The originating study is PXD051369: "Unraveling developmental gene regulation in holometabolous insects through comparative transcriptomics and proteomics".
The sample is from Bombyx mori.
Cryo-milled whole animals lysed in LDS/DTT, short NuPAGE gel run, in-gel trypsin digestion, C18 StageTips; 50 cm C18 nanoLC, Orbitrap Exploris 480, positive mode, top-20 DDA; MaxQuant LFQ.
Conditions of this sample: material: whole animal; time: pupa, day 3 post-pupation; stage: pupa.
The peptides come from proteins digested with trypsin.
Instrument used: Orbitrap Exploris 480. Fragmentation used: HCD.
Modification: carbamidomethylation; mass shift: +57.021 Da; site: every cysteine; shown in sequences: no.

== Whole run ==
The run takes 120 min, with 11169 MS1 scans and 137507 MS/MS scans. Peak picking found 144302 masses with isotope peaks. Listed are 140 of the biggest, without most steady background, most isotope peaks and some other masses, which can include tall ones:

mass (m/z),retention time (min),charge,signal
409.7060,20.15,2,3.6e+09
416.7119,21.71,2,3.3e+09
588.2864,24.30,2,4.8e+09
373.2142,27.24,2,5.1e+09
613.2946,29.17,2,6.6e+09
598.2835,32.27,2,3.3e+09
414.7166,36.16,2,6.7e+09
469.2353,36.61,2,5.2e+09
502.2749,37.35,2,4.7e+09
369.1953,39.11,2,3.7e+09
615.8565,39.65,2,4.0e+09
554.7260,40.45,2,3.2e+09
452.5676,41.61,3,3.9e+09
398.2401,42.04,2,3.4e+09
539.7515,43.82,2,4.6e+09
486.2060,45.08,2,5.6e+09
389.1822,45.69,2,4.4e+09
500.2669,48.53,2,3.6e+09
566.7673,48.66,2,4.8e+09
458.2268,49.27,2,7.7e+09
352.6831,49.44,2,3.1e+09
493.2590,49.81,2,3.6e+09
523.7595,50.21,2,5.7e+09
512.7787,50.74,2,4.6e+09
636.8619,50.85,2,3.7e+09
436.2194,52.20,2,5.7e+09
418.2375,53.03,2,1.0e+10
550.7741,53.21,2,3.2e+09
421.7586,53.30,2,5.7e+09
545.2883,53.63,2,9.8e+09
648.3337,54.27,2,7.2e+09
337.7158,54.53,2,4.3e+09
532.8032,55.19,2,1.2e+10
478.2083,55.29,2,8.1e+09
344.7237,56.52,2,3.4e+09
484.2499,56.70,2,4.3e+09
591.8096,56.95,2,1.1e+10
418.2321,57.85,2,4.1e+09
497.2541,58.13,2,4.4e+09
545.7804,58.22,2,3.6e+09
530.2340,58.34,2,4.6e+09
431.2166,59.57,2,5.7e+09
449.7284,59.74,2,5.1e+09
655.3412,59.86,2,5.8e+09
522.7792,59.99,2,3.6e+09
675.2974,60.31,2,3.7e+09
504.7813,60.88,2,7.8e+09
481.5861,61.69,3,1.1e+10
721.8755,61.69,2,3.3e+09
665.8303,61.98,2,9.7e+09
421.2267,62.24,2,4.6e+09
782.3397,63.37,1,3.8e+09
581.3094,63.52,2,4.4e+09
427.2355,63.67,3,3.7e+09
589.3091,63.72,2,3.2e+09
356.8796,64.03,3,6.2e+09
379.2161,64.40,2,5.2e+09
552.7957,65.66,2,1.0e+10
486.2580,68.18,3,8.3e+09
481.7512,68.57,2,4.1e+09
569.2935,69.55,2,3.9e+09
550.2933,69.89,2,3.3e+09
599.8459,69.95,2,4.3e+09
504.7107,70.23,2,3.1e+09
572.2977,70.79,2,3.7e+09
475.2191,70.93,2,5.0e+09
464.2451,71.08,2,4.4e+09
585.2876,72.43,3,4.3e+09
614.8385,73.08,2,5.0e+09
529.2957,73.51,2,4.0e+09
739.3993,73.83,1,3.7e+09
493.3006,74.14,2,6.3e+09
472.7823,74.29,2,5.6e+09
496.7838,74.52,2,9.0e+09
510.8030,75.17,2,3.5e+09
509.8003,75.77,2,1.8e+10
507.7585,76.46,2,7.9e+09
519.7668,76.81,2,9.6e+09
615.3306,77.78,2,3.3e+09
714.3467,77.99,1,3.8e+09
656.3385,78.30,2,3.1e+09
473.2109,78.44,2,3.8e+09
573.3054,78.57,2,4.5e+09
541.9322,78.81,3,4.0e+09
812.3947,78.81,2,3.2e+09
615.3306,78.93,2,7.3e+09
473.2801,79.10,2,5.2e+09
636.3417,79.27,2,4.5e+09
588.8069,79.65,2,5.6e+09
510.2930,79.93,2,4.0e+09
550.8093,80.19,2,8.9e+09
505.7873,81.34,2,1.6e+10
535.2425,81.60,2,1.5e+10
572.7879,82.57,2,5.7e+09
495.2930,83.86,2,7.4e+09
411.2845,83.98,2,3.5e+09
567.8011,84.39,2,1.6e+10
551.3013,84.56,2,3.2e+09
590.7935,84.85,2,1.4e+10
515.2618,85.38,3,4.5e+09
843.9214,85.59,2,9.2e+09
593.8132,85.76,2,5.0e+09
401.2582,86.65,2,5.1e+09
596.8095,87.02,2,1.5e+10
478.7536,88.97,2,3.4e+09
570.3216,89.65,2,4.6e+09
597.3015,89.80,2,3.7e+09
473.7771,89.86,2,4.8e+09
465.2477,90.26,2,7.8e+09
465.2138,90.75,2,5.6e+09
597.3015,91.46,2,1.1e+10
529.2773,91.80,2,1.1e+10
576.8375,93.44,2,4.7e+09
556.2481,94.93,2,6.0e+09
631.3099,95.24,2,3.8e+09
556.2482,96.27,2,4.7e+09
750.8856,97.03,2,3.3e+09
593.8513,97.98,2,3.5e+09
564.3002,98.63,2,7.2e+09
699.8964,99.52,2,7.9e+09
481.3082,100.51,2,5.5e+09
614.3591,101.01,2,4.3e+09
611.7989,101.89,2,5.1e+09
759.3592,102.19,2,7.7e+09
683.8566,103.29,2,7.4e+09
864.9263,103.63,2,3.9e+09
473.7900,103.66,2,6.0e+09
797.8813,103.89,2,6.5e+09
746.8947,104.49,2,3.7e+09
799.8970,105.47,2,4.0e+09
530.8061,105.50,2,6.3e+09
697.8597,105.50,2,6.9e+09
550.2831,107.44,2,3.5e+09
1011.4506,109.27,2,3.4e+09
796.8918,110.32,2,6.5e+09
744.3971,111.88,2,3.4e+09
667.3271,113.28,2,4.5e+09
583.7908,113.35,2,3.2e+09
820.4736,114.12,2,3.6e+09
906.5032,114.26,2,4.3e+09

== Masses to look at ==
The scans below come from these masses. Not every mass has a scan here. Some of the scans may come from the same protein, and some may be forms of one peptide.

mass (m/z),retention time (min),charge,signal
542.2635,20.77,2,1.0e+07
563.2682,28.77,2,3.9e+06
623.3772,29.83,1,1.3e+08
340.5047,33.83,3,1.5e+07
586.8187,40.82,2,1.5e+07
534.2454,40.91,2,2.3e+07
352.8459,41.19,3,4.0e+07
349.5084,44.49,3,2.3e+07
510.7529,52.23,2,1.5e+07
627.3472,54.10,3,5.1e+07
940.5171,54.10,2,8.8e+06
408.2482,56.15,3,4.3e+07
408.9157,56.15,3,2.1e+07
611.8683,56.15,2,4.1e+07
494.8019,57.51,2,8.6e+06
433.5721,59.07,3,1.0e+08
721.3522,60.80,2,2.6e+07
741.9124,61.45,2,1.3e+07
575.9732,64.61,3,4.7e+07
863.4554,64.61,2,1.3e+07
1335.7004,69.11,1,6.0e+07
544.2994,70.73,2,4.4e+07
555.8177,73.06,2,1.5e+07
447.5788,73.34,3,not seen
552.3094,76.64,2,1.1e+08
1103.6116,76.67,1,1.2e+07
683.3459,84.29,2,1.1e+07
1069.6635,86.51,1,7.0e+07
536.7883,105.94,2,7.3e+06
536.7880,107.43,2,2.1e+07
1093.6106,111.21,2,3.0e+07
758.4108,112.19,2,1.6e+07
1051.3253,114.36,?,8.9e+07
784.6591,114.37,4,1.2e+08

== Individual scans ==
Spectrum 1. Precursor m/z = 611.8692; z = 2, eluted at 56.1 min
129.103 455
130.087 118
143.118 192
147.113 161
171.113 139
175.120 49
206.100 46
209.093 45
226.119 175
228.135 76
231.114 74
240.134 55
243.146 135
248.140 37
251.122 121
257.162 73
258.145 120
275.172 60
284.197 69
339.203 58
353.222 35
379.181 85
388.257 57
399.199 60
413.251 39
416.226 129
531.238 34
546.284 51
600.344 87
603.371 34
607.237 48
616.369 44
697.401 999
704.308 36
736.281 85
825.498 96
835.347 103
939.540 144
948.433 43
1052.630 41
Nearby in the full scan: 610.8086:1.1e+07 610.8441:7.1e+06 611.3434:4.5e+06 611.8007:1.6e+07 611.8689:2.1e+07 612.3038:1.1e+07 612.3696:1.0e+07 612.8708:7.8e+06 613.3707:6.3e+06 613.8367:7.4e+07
Ion assignments:
  143.118 a2
  171.113 b2
  175.120 y1
  228.135 int(LN)
  243.146 int(NK)
  284.197 b3
  339.203 b7-NH3++
  399.199 y4-NH3
  413.251 y8++
  416.226 y4
  600.344 y6
  697.401 y7
  825.498 y8
  939.540 y9
  1052.630 y10
Candidate peptides:
- GILNKPALPGSR, very strong, 99%

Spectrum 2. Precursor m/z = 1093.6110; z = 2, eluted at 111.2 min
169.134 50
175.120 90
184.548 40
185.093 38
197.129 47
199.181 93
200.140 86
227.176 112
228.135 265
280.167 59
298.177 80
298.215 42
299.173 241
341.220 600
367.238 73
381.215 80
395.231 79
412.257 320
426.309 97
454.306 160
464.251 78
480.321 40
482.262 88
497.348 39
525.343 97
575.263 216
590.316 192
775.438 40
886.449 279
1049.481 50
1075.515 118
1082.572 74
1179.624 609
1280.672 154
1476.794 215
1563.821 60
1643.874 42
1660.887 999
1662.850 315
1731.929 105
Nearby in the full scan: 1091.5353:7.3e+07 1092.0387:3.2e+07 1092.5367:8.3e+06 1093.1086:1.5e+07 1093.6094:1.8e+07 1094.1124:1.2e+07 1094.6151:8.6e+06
Ion assignments:
  169.134 int(PV-CO)
  175.120 y1
  185.093 int(PS)
  197.129 int(PV)
  199.181 a2
  200.140 int(IN-CO)
  227.176 b2
  228.135 int(IN)
  280.167 int(PVT-H2O)
  298.177 int(PVT)
  299.173 int(NLA)
  341.220 b3
  381.215 int(PSPV)
  395.231 int(PVTP)
  412.257 int(INLA)
  426.309 a4
  454.306 b4
  482.262 int(PSPVT)
  497.348 a5
  525.343 b5
  575.263 y5
  590.316 y11++
  886.449 y8
  1082.572 y10
  1179.624 y11
  1280.672 y12
  1476.794 y14
  1563.821 y15
  1660.887 y16
  1731.929 y17
Candidate peptides:
- IINLAPSPVTPPVPTLPGMDR as its M+1 isotope, very strong, 99%

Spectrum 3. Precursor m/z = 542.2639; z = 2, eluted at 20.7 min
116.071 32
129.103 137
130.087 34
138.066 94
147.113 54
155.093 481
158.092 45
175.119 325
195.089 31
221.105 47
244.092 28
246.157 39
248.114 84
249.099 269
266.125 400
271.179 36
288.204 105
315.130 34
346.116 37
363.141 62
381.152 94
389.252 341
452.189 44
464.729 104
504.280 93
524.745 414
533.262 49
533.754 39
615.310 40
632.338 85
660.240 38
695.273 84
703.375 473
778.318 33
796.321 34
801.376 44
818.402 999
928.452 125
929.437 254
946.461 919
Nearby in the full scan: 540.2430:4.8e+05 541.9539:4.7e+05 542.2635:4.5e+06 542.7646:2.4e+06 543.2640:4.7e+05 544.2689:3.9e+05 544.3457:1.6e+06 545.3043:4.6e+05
Ion assignments:
  158.092 y1-NH3
  175.119 y1
  244.092 int(QD)
  248.114 b2-H2O
  249.099 b2-NH3
  266.125 b2
  271.179 y2-NH3
  288.204 y2
  315.130 int(QDA)
  363.141 b3-H2O
  381.152 b3
  389.252 y3
  452.189 b4
  464.729 y8-H2O++
  504.280 y4
  533.262 parent-H2O++
  533.754 parent-NH3++
  615.310 y5-NH3
  632.338 y5
  695.273 b6
  703.375 y6
  778.318 b7-H2O
  796.321 b7
  801.376 y7-NH3
  818.402 y7
  928.452 y8-H2O
  929.437 y8-NH3
  946.461 y8
Candidate peptides:
- HQDAQDTIR, very strong, 99%

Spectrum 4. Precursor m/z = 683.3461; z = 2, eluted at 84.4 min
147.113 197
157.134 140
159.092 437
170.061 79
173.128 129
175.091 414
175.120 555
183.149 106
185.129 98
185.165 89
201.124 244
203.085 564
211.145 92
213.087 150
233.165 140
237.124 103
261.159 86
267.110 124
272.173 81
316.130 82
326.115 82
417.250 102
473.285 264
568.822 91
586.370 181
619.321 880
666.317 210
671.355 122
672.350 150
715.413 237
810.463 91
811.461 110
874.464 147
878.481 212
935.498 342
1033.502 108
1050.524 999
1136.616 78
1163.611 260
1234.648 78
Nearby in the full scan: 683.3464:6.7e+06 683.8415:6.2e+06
Ion assignments:
  157.134 int(AL-CO)
  175.091 a2
  175.120 y1
  185.129 int(AL)
  203.085 b2
  473.285 y4
  586.370 y5
  715.413 y6
  878.481 y7
  935.498 y8
  1033.502 y9-NH3
  1050.524 y9
  1163.611 y10
  1234.648 y11
Candidate peptides:
- MALN[+0.9840]GYEIGIQR, very strong, 99%

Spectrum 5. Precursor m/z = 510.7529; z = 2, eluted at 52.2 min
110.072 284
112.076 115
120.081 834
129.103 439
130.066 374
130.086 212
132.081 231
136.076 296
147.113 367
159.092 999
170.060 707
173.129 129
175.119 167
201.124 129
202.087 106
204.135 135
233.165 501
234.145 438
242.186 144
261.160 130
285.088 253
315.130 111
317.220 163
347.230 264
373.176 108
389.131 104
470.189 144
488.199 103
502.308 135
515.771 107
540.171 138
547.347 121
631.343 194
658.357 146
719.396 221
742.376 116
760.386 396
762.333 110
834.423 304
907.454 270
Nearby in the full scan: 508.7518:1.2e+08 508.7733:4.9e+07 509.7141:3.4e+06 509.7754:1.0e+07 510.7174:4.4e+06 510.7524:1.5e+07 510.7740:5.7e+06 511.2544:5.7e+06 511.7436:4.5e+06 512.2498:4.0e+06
Ion assignments:
  129.103 y1-H2O
  130.086 y1-NH3
  147.113 y1
  159.092 immonium W
  234.145 y2
  347.230 y3
  389.131 int(DGDT)
  547.347 y5
  719.396 y7
  834.423 y8
Candidate peptides:
- WDGDTVISK, very strong, 99%

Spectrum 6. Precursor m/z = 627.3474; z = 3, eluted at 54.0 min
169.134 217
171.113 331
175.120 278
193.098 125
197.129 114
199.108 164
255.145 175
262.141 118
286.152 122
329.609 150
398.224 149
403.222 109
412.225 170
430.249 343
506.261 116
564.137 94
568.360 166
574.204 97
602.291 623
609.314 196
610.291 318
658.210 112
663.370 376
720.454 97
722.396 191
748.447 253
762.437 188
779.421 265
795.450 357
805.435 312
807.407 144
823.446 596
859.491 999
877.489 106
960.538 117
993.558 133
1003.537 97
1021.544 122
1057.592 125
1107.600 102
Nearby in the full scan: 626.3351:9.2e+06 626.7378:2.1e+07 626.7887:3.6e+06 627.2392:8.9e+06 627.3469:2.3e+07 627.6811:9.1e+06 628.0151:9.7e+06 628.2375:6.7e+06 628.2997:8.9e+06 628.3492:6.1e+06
Ion assignments:
  169.134 int(PV-CO)
  171.113 int(LG)
  197.129 int(PV)
  199.108 int(TP)
  403.222 b9-H2O++
  412.225 b9++
  430.249 y8++
  663.370 y6
  722.396 b8
  762.437 y7
  795.450 a9
  805.435 b9-H2O
  823.446 b9
  859.491 y8
  960.538 y9
  1003.537 b11-H2O
  1021.544 b11
  1057.592 y10
Candidate peptides:
- PGSRPLGGTPTPVTNTSLK, strong, 90%

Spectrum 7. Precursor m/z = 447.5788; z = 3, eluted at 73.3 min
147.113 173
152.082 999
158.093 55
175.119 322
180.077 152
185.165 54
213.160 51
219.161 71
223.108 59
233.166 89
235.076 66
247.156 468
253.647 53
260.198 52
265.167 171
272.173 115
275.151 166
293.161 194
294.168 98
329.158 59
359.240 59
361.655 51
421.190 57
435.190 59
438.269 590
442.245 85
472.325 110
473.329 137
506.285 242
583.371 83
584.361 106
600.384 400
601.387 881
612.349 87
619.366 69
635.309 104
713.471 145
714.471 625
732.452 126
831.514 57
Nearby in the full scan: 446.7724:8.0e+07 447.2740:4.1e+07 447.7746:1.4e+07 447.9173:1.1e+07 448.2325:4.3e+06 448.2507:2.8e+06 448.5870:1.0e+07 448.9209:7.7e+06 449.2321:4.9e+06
Ion assignments:
  147.113 y1
  152.082 a1
  180.077 b1
  260.198 y2
  361.655 b6++
  435.190 b7++
Candidate peptides:
- [+42.0106]-HFHSGNFVLLK, very weak, 20%
- PVDADENKVVVR, very weak, 10%
More than one sequence is compatible with the scan.

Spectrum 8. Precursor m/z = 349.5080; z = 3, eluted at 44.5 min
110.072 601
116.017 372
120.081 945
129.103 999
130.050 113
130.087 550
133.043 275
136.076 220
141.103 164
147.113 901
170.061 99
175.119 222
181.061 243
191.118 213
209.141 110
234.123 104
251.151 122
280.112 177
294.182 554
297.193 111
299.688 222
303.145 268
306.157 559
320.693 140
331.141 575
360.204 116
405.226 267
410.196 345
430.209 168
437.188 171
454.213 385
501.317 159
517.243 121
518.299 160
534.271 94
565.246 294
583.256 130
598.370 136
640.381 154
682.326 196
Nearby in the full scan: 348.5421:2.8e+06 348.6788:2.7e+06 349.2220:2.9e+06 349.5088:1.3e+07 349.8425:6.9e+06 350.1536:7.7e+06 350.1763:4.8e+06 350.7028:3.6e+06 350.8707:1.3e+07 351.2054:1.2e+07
Ion assignments:
  110.072 immonium H
  120.081 immonium F
  129.103 y1-H2O
  130.087 y1-NH3
  133.043 immonium C(cam)
  147.113 y1
  251.151 int(LH)
  294.182 y2
  410.196 y6++
  437.188 y3-NH3
  454.213 y3
  565.246 y4-H2O
  583.256 y4
  682.326 y5
Candidate peptides:
- NLHVECFK, very strong, 99%

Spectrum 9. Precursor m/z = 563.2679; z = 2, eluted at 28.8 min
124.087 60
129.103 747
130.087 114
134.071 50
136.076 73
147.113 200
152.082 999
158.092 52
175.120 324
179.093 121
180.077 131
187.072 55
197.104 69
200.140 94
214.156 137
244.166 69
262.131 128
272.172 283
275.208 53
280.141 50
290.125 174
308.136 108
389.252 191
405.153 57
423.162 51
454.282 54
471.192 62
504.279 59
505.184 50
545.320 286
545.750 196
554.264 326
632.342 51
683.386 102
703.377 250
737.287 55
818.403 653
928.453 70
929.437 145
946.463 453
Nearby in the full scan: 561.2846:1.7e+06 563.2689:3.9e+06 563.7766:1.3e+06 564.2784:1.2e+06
Compared with scan 3, this peptide measures about 42.01 Da heavier. Recurring here: scan 3's y1, y3, y4, y5, y6, y7 and y8. Moved by the same mass: scan 3's b2 to 308.136, b3 to 423.162, b6 to 737.287.
Ion assignments:
  152.082 a1
  158.092 y1-NH3
  175.120 y1
  180.077 b1
  187.072 int(DA)
  280.141 a2
  290.125 b2-H2O
  308.136 b2
  389.252 y3
  405.153 b3-H2O
  423.162 b3
  504.279 y4
  554.264 parent-H2O++
  632.342 y5
  703.377 y6
  737.287 b6
  818.403 y7
  928.453 y8-H2O
  929.437 y8-NH3
  946.463 y8
Candidate peptides:
- [+42.0106]-HQDAQDTIR, strong, 90%

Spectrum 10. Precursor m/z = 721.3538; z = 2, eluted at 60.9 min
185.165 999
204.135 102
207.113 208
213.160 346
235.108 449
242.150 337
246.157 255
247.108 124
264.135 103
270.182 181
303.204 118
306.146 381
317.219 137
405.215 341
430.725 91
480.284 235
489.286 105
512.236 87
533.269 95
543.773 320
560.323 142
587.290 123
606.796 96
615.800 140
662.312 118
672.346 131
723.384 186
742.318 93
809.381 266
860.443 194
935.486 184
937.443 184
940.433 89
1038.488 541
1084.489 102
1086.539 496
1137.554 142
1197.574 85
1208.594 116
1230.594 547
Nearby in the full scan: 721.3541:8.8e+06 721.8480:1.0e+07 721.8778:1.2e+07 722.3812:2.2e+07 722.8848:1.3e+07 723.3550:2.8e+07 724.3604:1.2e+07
Ion assignments:
  264.135 a2
  512.236 y4
  935.486 y8
Candidate peptides:
- QYNTPVNIYSDK, weak, 60%
Looks chimeric with: VIGSPEHYAWGVK (2+, m/z 721.88): b2 213.160, b3 270.182, y3 303.204, y4 489.286, y5 560.323, y6 723.384, y7 860.443, y9 1086.539, b11 1197.574, y11 1230.594

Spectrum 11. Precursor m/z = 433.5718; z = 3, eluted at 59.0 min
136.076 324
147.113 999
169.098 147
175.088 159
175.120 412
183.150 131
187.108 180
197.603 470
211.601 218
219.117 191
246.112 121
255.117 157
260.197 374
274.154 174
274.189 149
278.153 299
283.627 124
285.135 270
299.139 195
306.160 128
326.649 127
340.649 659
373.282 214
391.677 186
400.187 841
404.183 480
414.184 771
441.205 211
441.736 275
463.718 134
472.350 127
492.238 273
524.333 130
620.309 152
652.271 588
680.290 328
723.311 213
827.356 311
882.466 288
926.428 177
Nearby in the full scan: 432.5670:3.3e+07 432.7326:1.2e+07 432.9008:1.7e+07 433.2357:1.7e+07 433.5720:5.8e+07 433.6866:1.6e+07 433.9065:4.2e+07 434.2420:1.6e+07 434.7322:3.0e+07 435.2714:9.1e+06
Ion assignments:
  147.113 y1
  211.601 b3++
  246.112 b4-H2O++
  255.117 b4++
  260.197 y2
  283.627 b5++
  285.135 b2
  340.649 b6++
  373.282 y3
  404.183 b3-H2O
  414.184 b7++
  463.718 b8++
  472.350 y4
  680.290 b6
  827.356 b7
  926.428 b8
Candidate peptides:
- HFHSGNFVLLK, very strong, 99%

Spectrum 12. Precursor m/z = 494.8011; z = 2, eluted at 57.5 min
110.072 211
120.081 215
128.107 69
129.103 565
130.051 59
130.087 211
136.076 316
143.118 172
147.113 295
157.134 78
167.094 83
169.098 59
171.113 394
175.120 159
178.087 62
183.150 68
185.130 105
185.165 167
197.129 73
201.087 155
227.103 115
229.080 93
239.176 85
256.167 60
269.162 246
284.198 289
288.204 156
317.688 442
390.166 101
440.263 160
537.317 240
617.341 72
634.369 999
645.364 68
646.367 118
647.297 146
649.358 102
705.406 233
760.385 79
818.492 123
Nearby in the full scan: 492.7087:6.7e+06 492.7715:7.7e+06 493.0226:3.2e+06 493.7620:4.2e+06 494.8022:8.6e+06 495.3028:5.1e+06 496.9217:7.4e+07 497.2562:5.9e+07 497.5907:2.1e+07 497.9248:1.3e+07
Ion assignments:
  143.118 a2
  157.134 int(AL-CO)
  169.098 int(AP)
  171.113 b2
  175.120 y1
  185.130 int(AL)
  256.167 int(ALA)
  269.162 y5++
  284.198 b3
  317.688 y6++
  440.263 y4
  537.317 y5
  617.341 y6-NH3
  634.369 y6
  705.406 y7
  818.492 y8
Candidate peptides:
- VALAPPPAPR, very strong, 99%

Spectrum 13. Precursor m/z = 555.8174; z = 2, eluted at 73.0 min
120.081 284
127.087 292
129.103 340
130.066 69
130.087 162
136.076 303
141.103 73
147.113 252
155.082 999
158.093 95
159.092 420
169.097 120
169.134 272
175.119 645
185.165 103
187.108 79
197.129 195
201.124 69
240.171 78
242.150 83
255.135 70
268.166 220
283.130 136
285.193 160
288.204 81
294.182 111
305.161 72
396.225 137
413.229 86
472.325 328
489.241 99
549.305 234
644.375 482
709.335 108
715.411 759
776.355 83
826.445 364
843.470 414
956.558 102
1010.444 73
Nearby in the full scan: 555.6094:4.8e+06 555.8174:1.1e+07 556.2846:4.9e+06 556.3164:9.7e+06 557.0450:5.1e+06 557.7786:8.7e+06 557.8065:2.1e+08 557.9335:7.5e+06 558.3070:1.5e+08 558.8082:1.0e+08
Ion assignments:
  127.087 a2
  155.082 b2
  158.093 y1-NH3
  175.119 y1
  240.171 a3
  242.150 int(LQ)
  268.166 b3
  288.204 y2
  294.182 y5++
  396.225 b4
  413.229 y8-H2O++
  472.325 y4
  644.375 y6
  715.411 y7
  826.445 y8-NH3
  843.470 y8
  956.558 y9
Candidate peptides:
- [+26.0157]-AGLQAGDALIR, strong, 85%

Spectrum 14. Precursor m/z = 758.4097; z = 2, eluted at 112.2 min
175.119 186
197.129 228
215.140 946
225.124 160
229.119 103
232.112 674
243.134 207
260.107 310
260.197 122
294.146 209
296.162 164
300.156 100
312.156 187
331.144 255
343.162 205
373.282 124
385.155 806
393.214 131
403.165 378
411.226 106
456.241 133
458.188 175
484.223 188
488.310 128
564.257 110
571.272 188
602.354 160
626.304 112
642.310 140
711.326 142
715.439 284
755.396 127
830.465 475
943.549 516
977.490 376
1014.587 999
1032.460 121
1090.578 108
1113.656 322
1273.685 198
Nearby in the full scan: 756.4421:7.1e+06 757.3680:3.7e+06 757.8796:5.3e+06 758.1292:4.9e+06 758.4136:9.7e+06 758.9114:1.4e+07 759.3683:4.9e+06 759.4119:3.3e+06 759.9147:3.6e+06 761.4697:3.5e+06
Ion assignments:
  215.140 a2
  225.124 b2-H2O
  229.119 int(LD)
  232.112 int(CV-CO)
  243.134 b2
  260.107 int(CV)
  260.197 y2
  300.156 int(ALD)
  331.144 int(CVA)
  343.162 int(DLN)
  373.282 y3
  385.155 b3-H2O
  403.165 b3
  458.188 int(DLND)
  484.223 b4-H2O
  488.310 y4
  602.354 y5
  715.439 y6
  830.465 y7
  943.549 y8
  1014.587 y9
  1113.656 y10
  1273.685 y11
Candidate peptides:
- EICVALDLNDLIK, very strong, 99%

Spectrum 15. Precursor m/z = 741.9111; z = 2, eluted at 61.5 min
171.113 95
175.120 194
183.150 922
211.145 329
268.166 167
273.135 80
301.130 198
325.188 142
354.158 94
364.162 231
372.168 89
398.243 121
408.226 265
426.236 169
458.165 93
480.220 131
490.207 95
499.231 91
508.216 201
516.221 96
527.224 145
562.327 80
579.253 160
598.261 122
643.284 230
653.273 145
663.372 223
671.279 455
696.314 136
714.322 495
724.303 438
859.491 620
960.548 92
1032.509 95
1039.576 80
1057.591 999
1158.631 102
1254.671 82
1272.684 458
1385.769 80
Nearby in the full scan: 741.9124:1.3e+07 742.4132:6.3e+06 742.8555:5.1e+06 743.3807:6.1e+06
Relative to scan 6, the neutral mass is about 397.21 Da lighter. Recurring here: that scan's y6, y8, y9 and y10. Shifted by that mass: that scan's b8 to 325.188 (b4 here), b9 to 426.236 (b5 here).
Ion assignments:
  171.113 int(LG)
  183.150 a2
  211.145 b2
  268.166 b3
  325.188 b4
  398.243 a5
  408.226 b5-H2O
  426.236 b5
  663.372 y6
  859.491 y8
  960.548 y9
  1039.576 y10-H2O
  1057.591 y10
  1158.631 y11
  1254.671 y13-H2O
  1272.684 y13
  1385.769 y14
Candidate peptides:
- PLGGTPTPVTNTSLK, very strong, 99%

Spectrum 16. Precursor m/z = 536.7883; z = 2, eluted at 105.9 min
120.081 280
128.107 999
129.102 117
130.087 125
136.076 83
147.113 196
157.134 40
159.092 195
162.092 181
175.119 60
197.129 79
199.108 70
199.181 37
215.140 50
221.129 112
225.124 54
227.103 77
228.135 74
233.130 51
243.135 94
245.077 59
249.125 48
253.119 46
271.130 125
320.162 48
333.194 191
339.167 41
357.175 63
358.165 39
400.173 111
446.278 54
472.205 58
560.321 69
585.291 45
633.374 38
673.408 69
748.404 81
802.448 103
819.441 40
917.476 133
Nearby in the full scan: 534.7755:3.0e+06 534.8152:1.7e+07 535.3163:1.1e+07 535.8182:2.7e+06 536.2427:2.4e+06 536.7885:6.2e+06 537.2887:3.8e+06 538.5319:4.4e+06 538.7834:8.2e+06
Ion assignments:
  128.107 a1
  129.102 y1-H2O
  130.087 y1-NH3
  147.113 y1
  159.092 immonium W
  228.135 int(LN)
  243.135 a2
  245.077 int(DE)
  253.119 b2-H2O
  271.130 b2
  333.194 y2
  339.167 int(ELN-H2O)
  357.175 int(ELN)
  358.165 int(DEL)
  400.173 b3
  446.278 y3
  472.205 int(DELN)
  560.321 y4
  673.408 y5
  802.448 y6
  917.476 y7
Candidate peptides:
- [+42.0106]-LDELNLWK, strong, 85%

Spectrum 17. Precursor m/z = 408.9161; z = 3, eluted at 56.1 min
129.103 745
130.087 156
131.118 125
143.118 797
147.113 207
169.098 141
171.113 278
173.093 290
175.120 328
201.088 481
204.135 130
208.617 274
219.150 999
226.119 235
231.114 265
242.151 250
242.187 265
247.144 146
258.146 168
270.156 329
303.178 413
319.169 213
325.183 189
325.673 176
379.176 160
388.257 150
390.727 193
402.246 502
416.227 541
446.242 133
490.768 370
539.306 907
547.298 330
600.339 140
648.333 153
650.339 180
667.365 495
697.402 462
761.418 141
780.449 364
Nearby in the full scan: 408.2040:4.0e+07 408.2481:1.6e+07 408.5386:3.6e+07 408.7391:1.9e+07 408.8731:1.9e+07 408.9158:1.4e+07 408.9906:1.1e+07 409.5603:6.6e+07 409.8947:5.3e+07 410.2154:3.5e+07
Ion assignments:
  143.118 a2
  171.113 b2
  175.120 y1
  208.617 y4++
  402.246 parent-H2O+++
  416.227 y4
  697.402 y7
Candidate peptides:
- GILNKPALPGSR as its M+2 isotope, very strong, 99%

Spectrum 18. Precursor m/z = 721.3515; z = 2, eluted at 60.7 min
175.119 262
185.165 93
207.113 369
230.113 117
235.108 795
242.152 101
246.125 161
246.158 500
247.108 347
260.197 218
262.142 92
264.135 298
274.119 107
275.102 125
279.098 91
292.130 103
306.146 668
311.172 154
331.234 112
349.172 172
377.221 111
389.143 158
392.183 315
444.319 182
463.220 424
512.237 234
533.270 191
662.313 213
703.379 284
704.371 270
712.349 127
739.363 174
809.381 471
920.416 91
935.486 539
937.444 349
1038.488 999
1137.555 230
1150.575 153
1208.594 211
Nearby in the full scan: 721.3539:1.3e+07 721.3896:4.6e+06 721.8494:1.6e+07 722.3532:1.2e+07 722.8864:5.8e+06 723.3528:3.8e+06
Ion assignments:
  262.142 y2
  264.135 a2
  274.119 b2-H2O
  275.102 b2-NH3
  292.130 b2
  311.172 int(PVN)
  349.172 y3
  389.143 b3-NH3
  512.237 y4
  712.349 parent-H2O++
  739.363 y6
  935.486 y8
  1150.575 y10
Candidate peptides:
- QYNTPVNIYSDK, very strong, 99%

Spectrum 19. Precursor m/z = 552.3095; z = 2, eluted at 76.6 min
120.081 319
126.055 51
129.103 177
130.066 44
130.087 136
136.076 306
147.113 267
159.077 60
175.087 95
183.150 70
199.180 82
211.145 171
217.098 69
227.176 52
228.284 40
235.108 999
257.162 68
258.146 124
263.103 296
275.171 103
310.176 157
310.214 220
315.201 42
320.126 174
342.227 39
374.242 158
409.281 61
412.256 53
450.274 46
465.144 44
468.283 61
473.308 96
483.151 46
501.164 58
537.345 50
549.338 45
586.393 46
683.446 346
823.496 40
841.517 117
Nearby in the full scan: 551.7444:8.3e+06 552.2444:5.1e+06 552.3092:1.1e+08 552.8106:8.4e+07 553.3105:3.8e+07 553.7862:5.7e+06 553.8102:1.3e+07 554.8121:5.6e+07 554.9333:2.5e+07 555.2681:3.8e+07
Ion assignments:
  120.081 immonium F
  129.103 y1-H2O
  130.087 y1-NH3
  147.113 y1
  159.077 int(GT)
  183.150 int(PL-CO)
  211.145 int(PL)
  235.108 a2
  257.162 y2-H2O
  258.146 y2-NH3
  263.103 b2
  275.171 y2
  310.214 int(PLV)
  320.126 b3
  342.227 y6++
  374.242 y3
  409.281 int(PLVV)
  412.256 y8-H2O++
  473.308 y4
  586.393 y5
  683.446 y6
  841.517 y8
Candidate peptides:
- DFGTPLVVQK, very strong, 99%

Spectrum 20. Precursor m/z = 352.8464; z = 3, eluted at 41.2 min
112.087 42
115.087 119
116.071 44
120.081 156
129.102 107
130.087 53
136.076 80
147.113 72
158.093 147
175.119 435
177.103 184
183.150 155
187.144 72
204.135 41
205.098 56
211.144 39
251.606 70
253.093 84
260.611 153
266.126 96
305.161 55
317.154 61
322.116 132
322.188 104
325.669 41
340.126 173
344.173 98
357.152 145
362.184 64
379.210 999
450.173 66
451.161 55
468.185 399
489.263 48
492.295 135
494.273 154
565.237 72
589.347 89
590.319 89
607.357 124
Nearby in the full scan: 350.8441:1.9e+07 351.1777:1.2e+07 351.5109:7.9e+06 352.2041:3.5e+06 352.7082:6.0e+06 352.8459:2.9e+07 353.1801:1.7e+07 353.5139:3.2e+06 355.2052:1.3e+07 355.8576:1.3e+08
Ion assignments:
  112.087 immonium R-NH3
  120.081 immonium F
  158.093 y1-NH3
  175.119 y1
  177.103 int(GF-CO)
  183.150 int(PL-CO)
  205.098 int(GF)
  211.144 int(PL)
  253.093 int(DH)
  266.126 int(HQ)
  305.161 y2-NH3
  322.116 b3-H2O
  322.188 y2
  340.126 b3
  362.184 y3-NH3
  379.210 y3
  450.173 b4-H2O
  451.161 b4-NH3
  468.185 b4
  492.295 y4
  565.237 b5
  589.347 y5
Candidate peptides:
- SDHQPLGFR, very strong, 99%

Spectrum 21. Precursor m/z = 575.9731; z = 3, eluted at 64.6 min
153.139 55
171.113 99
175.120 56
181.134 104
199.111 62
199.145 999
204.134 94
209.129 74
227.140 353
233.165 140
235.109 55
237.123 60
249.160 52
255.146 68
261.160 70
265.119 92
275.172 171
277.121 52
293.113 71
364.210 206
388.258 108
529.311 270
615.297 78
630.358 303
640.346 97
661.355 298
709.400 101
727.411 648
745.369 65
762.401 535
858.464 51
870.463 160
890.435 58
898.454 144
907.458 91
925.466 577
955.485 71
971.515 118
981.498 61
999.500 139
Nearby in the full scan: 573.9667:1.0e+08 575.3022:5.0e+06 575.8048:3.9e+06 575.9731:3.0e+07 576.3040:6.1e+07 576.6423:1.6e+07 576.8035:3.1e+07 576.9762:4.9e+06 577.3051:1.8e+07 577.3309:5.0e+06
Ion assignments:
  175.120 y1
  255.146 y2-NH3
  364.210 y7++
  529.311 y5
  615.297 b6
  630.358 y6
  709.400 y7-H2O
  727.411 y7
  870.463 a9
  898.454 b9
  981.498 b10-H2O
  999.500 b10
Candidate peptides:
- GGGTWRPSVTPTGSLPR, strong, 90%

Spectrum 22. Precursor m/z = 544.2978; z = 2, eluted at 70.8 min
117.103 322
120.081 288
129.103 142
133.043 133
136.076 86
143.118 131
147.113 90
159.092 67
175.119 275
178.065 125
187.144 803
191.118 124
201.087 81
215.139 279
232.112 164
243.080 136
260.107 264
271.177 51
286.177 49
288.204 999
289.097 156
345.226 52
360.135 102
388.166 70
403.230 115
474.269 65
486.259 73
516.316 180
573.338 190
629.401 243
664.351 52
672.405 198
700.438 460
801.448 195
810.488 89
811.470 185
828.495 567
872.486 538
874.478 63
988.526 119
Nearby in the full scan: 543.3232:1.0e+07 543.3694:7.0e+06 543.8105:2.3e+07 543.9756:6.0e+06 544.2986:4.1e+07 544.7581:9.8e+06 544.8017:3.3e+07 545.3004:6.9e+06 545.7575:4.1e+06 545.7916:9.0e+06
Ion assignments:
  133.043 immonium C(cam)
  175.119 y1
  232.112 a2
  260.107 b2
  271.177 y2-NH3
  288.204 y2
  289.097 int(CQ)
  360.135 int(CQA)
  388.166 b3
  403.230 y3
  516.316 y4
  629.401 y5
  700.438 y6
  810.488 y7-H2O
  811.470 y7-NH3
  828.495 y7
  988.526 y8
Candidate peptides:
- VCQALIDIR, strong, 90%

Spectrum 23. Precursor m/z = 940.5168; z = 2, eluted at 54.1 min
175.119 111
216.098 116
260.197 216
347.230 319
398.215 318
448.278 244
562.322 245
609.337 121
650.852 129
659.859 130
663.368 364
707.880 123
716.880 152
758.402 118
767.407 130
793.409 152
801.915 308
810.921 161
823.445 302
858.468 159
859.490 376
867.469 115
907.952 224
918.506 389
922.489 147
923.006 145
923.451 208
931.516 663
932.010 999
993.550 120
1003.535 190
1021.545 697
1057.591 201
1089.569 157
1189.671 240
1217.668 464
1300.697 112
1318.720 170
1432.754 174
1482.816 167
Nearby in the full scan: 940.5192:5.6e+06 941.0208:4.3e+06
Same neutral mass as scan 6, in a different charge state and at about the same time. Recurring here: that scan's b9, b11, y6, y8 and y10.
Ion assignments:
  216.098 int(TN)
  260.197 y2
  347.230 y3
  398.215 b4
  448.278 y4
  562.322 y5
  609.337 b13++
  650.852 b14-H2O++
  659.859 b14++
  663.368 y6
  707.880 b15-H2O++
  716.880 b15++
  758.402 b16-H2O++
  767.407 b16++
  801.915 b17-H2O++
  810.921 b17++
  823.445 b9
  859.490 y8
  867.469 b18++
  931.516 parent-H2O++
  932.010 parent-NH3++
  993.550 a11
  1003.535 b11-H2O
  1021.545 b11
  1057.591 y10
  1189.671 a13
  1217.668 b13
  1300.697 b14-H2O
  1318.720 b14
  1432.754 b15
  1482.816 y15
Candidate peptides:
- PGSRPLGGTPTPVTNTSLK, very strong, 99%

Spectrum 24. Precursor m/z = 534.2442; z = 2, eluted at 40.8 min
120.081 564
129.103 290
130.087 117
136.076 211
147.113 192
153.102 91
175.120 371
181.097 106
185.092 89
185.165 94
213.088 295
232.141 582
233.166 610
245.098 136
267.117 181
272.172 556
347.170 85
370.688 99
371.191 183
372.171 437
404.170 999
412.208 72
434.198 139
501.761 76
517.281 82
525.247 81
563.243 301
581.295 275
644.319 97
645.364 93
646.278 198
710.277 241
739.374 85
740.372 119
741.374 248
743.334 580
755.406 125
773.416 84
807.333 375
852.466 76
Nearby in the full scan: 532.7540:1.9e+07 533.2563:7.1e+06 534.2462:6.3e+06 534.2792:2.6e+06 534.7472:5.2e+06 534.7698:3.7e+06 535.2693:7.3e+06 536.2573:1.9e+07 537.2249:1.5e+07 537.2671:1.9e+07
Ion assignments:
  120.081 immonium F
  175.120 y1
  232.141 y2
  233.166 a2
  245.098 int(PM[+15.9949])
  347.170 y3
  372.171 y7-CH4SO++
  404.170 y7++
  434.198 y4
  525.247 parent-H2O++
  563.243 y5
  646.278 y6-CH4SO
  710.277 y6
  743.334 y7-CH4SO
  807.333 y7
Candidate peptides:
- FIPM[+15.9949]ESN[+0.9840]GR, very strong, 99%

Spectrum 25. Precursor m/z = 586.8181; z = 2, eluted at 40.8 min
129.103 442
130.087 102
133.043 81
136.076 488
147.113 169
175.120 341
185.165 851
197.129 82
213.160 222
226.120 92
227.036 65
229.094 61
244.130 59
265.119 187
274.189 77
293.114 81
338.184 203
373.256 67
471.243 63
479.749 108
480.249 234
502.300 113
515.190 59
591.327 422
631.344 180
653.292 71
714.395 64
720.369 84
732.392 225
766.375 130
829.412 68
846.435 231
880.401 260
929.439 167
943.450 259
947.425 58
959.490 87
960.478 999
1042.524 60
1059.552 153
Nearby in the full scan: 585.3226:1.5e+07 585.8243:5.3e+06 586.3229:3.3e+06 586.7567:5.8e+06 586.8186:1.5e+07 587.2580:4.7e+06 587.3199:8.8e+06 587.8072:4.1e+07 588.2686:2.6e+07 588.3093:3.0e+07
Ion assignments:
  175.120 y1
  185.165 a2
  213.160 b2
  229.094 int(NN)
  274.189 y2
  373.256 y3
  502.300 y4
  631.344 y5
  732.392 y6
  829.412 y7-NH3
  846.435 y7
  943.450 y8-NH3
  960.478 y8
  1042.524 y9-NH3
  1059.552 y9
Candidate peptides:
- IVNNTEEVVR, very strong, 99%

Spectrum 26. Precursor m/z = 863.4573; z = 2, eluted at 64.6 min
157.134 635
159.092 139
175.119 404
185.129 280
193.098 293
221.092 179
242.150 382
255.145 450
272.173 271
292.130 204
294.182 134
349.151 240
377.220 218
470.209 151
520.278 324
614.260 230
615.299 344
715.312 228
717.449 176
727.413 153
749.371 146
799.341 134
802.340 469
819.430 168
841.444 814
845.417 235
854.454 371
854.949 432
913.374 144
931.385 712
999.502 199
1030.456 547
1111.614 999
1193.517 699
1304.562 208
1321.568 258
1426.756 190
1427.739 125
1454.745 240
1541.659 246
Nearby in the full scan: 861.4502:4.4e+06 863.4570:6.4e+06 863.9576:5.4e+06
The same neutral mass as scan 21, in a different charge state and at about the same time. Recurring here: that scan's b6, b10, y1 and y7.
Ion assignments:
  159.092 immonium W
  175.119 y1
  255.145 y2-NH3
  272.173 y2
  615.299 b6
  727.413 y7
  854.454 parent-H2O++
  854.949 parent-NH3++
  999.502 b10
  1111.614 y11
  1426.756 a15
  1454.745 b15
Candidate peptides:
- GGGTWRPSVTPTGSLPR, strong, 90%

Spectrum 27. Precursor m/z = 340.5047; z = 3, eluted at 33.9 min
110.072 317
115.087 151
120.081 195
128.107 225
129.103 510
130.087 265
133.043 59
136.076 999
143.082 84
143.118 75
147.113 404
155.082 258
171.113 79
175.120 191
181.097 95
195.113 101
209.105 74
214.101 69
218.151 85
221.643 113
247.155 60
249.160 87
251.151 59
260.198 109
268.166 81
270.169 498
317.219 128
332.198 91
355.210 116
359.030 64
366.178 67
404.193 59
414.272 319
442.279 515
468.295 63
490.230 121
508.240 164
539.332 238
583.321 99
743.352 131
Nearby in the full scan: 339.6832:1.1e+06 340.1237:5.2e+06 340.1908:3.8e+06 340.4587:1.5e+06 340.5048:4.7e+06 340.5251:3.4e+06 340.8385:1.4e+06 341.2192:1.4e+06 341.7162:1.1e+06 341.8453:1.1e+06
Ion assignments:
  110.072 immonium H
  129.103 y1-H2O
  130.087 y1-NH3
  133.043 immonium C(cam)
  136.076 immonium Y
  147.113 y1
  195.113 y5+++
  218.151 y2
  249.160 a2
  355.210 y3
  366.178 int(DIH)
  468.295 y4
  583.321 y5
  743.352 y6
Candidate peptides:
- LYCDIHAK, very strong, 99%

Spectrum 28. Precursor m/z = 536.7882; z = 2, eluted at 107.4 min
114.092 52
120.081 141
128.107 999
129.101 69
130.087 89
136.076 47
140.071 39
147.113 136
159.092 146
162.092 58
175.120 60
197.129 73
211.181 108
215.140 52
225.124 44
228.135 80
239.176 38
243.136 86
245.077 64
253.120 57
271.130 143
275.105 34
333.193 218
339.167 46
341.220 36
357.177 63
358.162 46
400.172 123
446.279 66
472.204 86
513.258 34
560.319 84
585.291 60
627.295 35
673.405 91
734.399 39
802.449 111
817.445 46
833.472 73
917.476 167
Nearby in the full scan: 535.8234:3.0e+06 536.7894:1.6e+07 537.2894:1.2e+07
The same precursor as scan 16. The peaks in common include scan 16's b3, y1, y2, y3, y4, y5, y6 and y7.
Ion assignments:
  128.107 a1
  129.101 y1-H2O
  130.087 y1-NH3
  147.113 y1
  159.092 immonium W
  228.135 int(LN)
  243.136 a2
  245.077 int(DE)
  253.120 b2-H2O
  271.130 b2
  333.193 y2
  339.167 int(ELN-H2O)
  341.220 int(LNL)
  357.177 int(ELN)
  358.162 int(DEL)
  400.172 b3
  446.279 y3
  472.204 int(DELN)
  513.258 b4
  560.319 y4
  627.295 b5
  673.405 y5
  802.449 y6
  917.476 y7
Candidate peptides:
- [+42.0106]-LDELNLWK, strong, 85%

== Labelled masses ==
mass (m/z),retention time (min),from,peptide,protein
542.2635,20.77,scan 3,HQDAQDTIR,PDZ and LIM domain protein Zasp (A0A8R2R3L2)
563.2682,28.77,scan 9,[+42.0106]-HQDAQDTIR,PDZ and LIM domain protein Zasp (A0A8R2R3L2)
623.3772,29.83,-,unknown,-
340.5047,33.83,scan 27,LYCDIHAK,PDZ and LIM domain protein Zasp (A0A8R2R3L2)
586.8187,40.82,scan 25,IVNNTEEVVR,PDZ and LIM domain protein Zasp (A0A8R2R3L2)
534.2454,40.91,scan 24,FIPM[+15.9949]ESN[+0.9840]GR,Uncharacterized protein (A0A8R2ALQ8)
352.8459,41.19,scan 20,SDHQPLGFR,PDZ and LIM domain protein Zasp (A0A8R2R3L2)
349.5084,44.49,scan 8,NLHVECFK,PDZ and LIM domain protein Zasp (A0A8R2R3L2)
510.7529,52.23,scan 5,WDGDTVISK,Uncharacterized protein (A0A8R2ALQ8)
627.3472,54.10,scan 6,PGSRPLGGTPTPVTNTSLK,PDZ and LIM domain protein Zasp (A0A8R2R3L2)
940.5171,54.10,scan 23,PGSRPLGGTPTPVTNTSLK,PDZ and LIM domain protein Zasp (A0A8R2R3L2)
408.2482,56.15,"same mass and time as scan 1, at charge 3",GILNKPALPGSR,PDZ and LIM domain protein Zasp (A0A8R2R3L2)
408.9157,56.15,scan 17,GILNKPALPGSR as its M+2 isotope,PDZ and LIM domain protein Zasp (A0A8R2R3L2)
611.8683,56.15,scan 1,GILNKPALPGSR,PDZ and LIM domain protein Zasp (A0A8R2R3L2)
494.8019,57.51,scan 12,VALAPPPAPR,PDZ and LIM domain protein Zasp (A0A8R2R3L2)
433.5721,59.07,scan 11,HFHSGNFVLLK,Uncharacterized protein (A0A8R2ALQ8)
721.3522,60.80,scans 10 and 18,QYNTPVNIYSDK,PDZ and LIM domain protein Zasp (A0A8R2R3L2)
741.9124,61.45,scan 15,PLGGTPTPVTNTSLK,PDZ and LIM domain protein Zasp (A0A8R2R3L2)
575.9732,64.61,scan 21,GGGTWRPSVTPTGSLPR,PDZ and LIM domain protein Zasp (A0A8R2R3L2)
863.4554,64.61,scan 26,GGGTWRPSVTPTGSLPR,PDZ and LIM domain protein Zasp (A0A8R2R3L2)
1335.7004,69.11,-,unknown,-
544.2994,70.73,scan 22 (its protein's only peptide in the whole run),VCQALIDIR,"phosphatidylinositol-4,5-bisphosphate 4-phosphatase (A0A8R2M9M6) (rests on one peptide)"
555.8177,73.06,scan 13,[+26.0157]-AGLQAGDALIR,PDZ and LIM domain protein Zasp (A0A8R2R3L2)
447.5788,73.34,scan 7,[+42.0106]-HFHSGNFVLLK (only a guess),"Uncharacterized protein (A0A8R2ALQ8), if the peptide is right"
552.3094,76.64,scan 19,DFGTPLVVQK,PDZ and LIM domain protein Zasp (A0A8R2R3L2)
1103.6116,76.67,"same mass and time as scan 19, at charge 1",DFGTPLVVQK,PDZ and LIM domain protein Zasp (A0A8R2R3L2)
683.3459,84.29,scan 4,MALN[+0.9840]GYEIGIQR,PDZ and LIM domain protein Zasp (A0A8R2R3L2)
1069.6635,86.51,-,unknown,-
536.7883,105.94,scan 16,[+42.0106]-LDELNLWK,Uncharacterized protein (A0A8R2ALQ8)
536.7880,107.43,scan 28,[+42.0106]-LDELNLWK,Uncharacterized protein (A0A8R2ALQ8)
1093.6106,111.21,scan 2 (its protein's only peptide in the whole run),IINLAPSPVTPPVPTLPGMDR as its M+1 isotope,"phosphatidylinositol-4,5-bisphosphate 4-phosphatase (A0A8R2M9M6) (rests on one peptide)"
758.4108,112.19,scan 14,EICVALDLNDLIK,Uncharacterized protein (A0A8R2ALQ8)
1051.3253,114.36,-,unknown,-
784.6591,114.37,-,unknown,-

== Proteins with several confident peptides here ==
- Scans 1, 3, 4, 6, 8, 9, 12, 13, 15, 17, 18, 19, 20, 21, 23, 25, 26 and 27: 14 peptides of PDZ and LIM domain protein Zasp (A0A8R2R3L2). These scans cover residues 18-26, 32-41, 51-61, 72-80, 93-128, 164-175, 367-376, 409-416, 436-443, 1583-1594, 1627-1638 and 1932-1941 of its 2155 residues. Scan 10 may belong here too.
- Scans 2 and 22: 2 peptides of phosphatidylinositol-4,5-bisphosphate 4-phosphatase (A0A8R2M9M6). These scans cover residues 37-45 and 101-121 of its 629 residues.
- Scans 5, 11, 14, 16, 24 and 28: 5 peptides of Uncharacterized protein (101738996, A0A8R2ALQ8). These scans cover residues 117-127, 132-148, 158-166 and 203-215 of its 219 residues. Scan 7 may belong here too.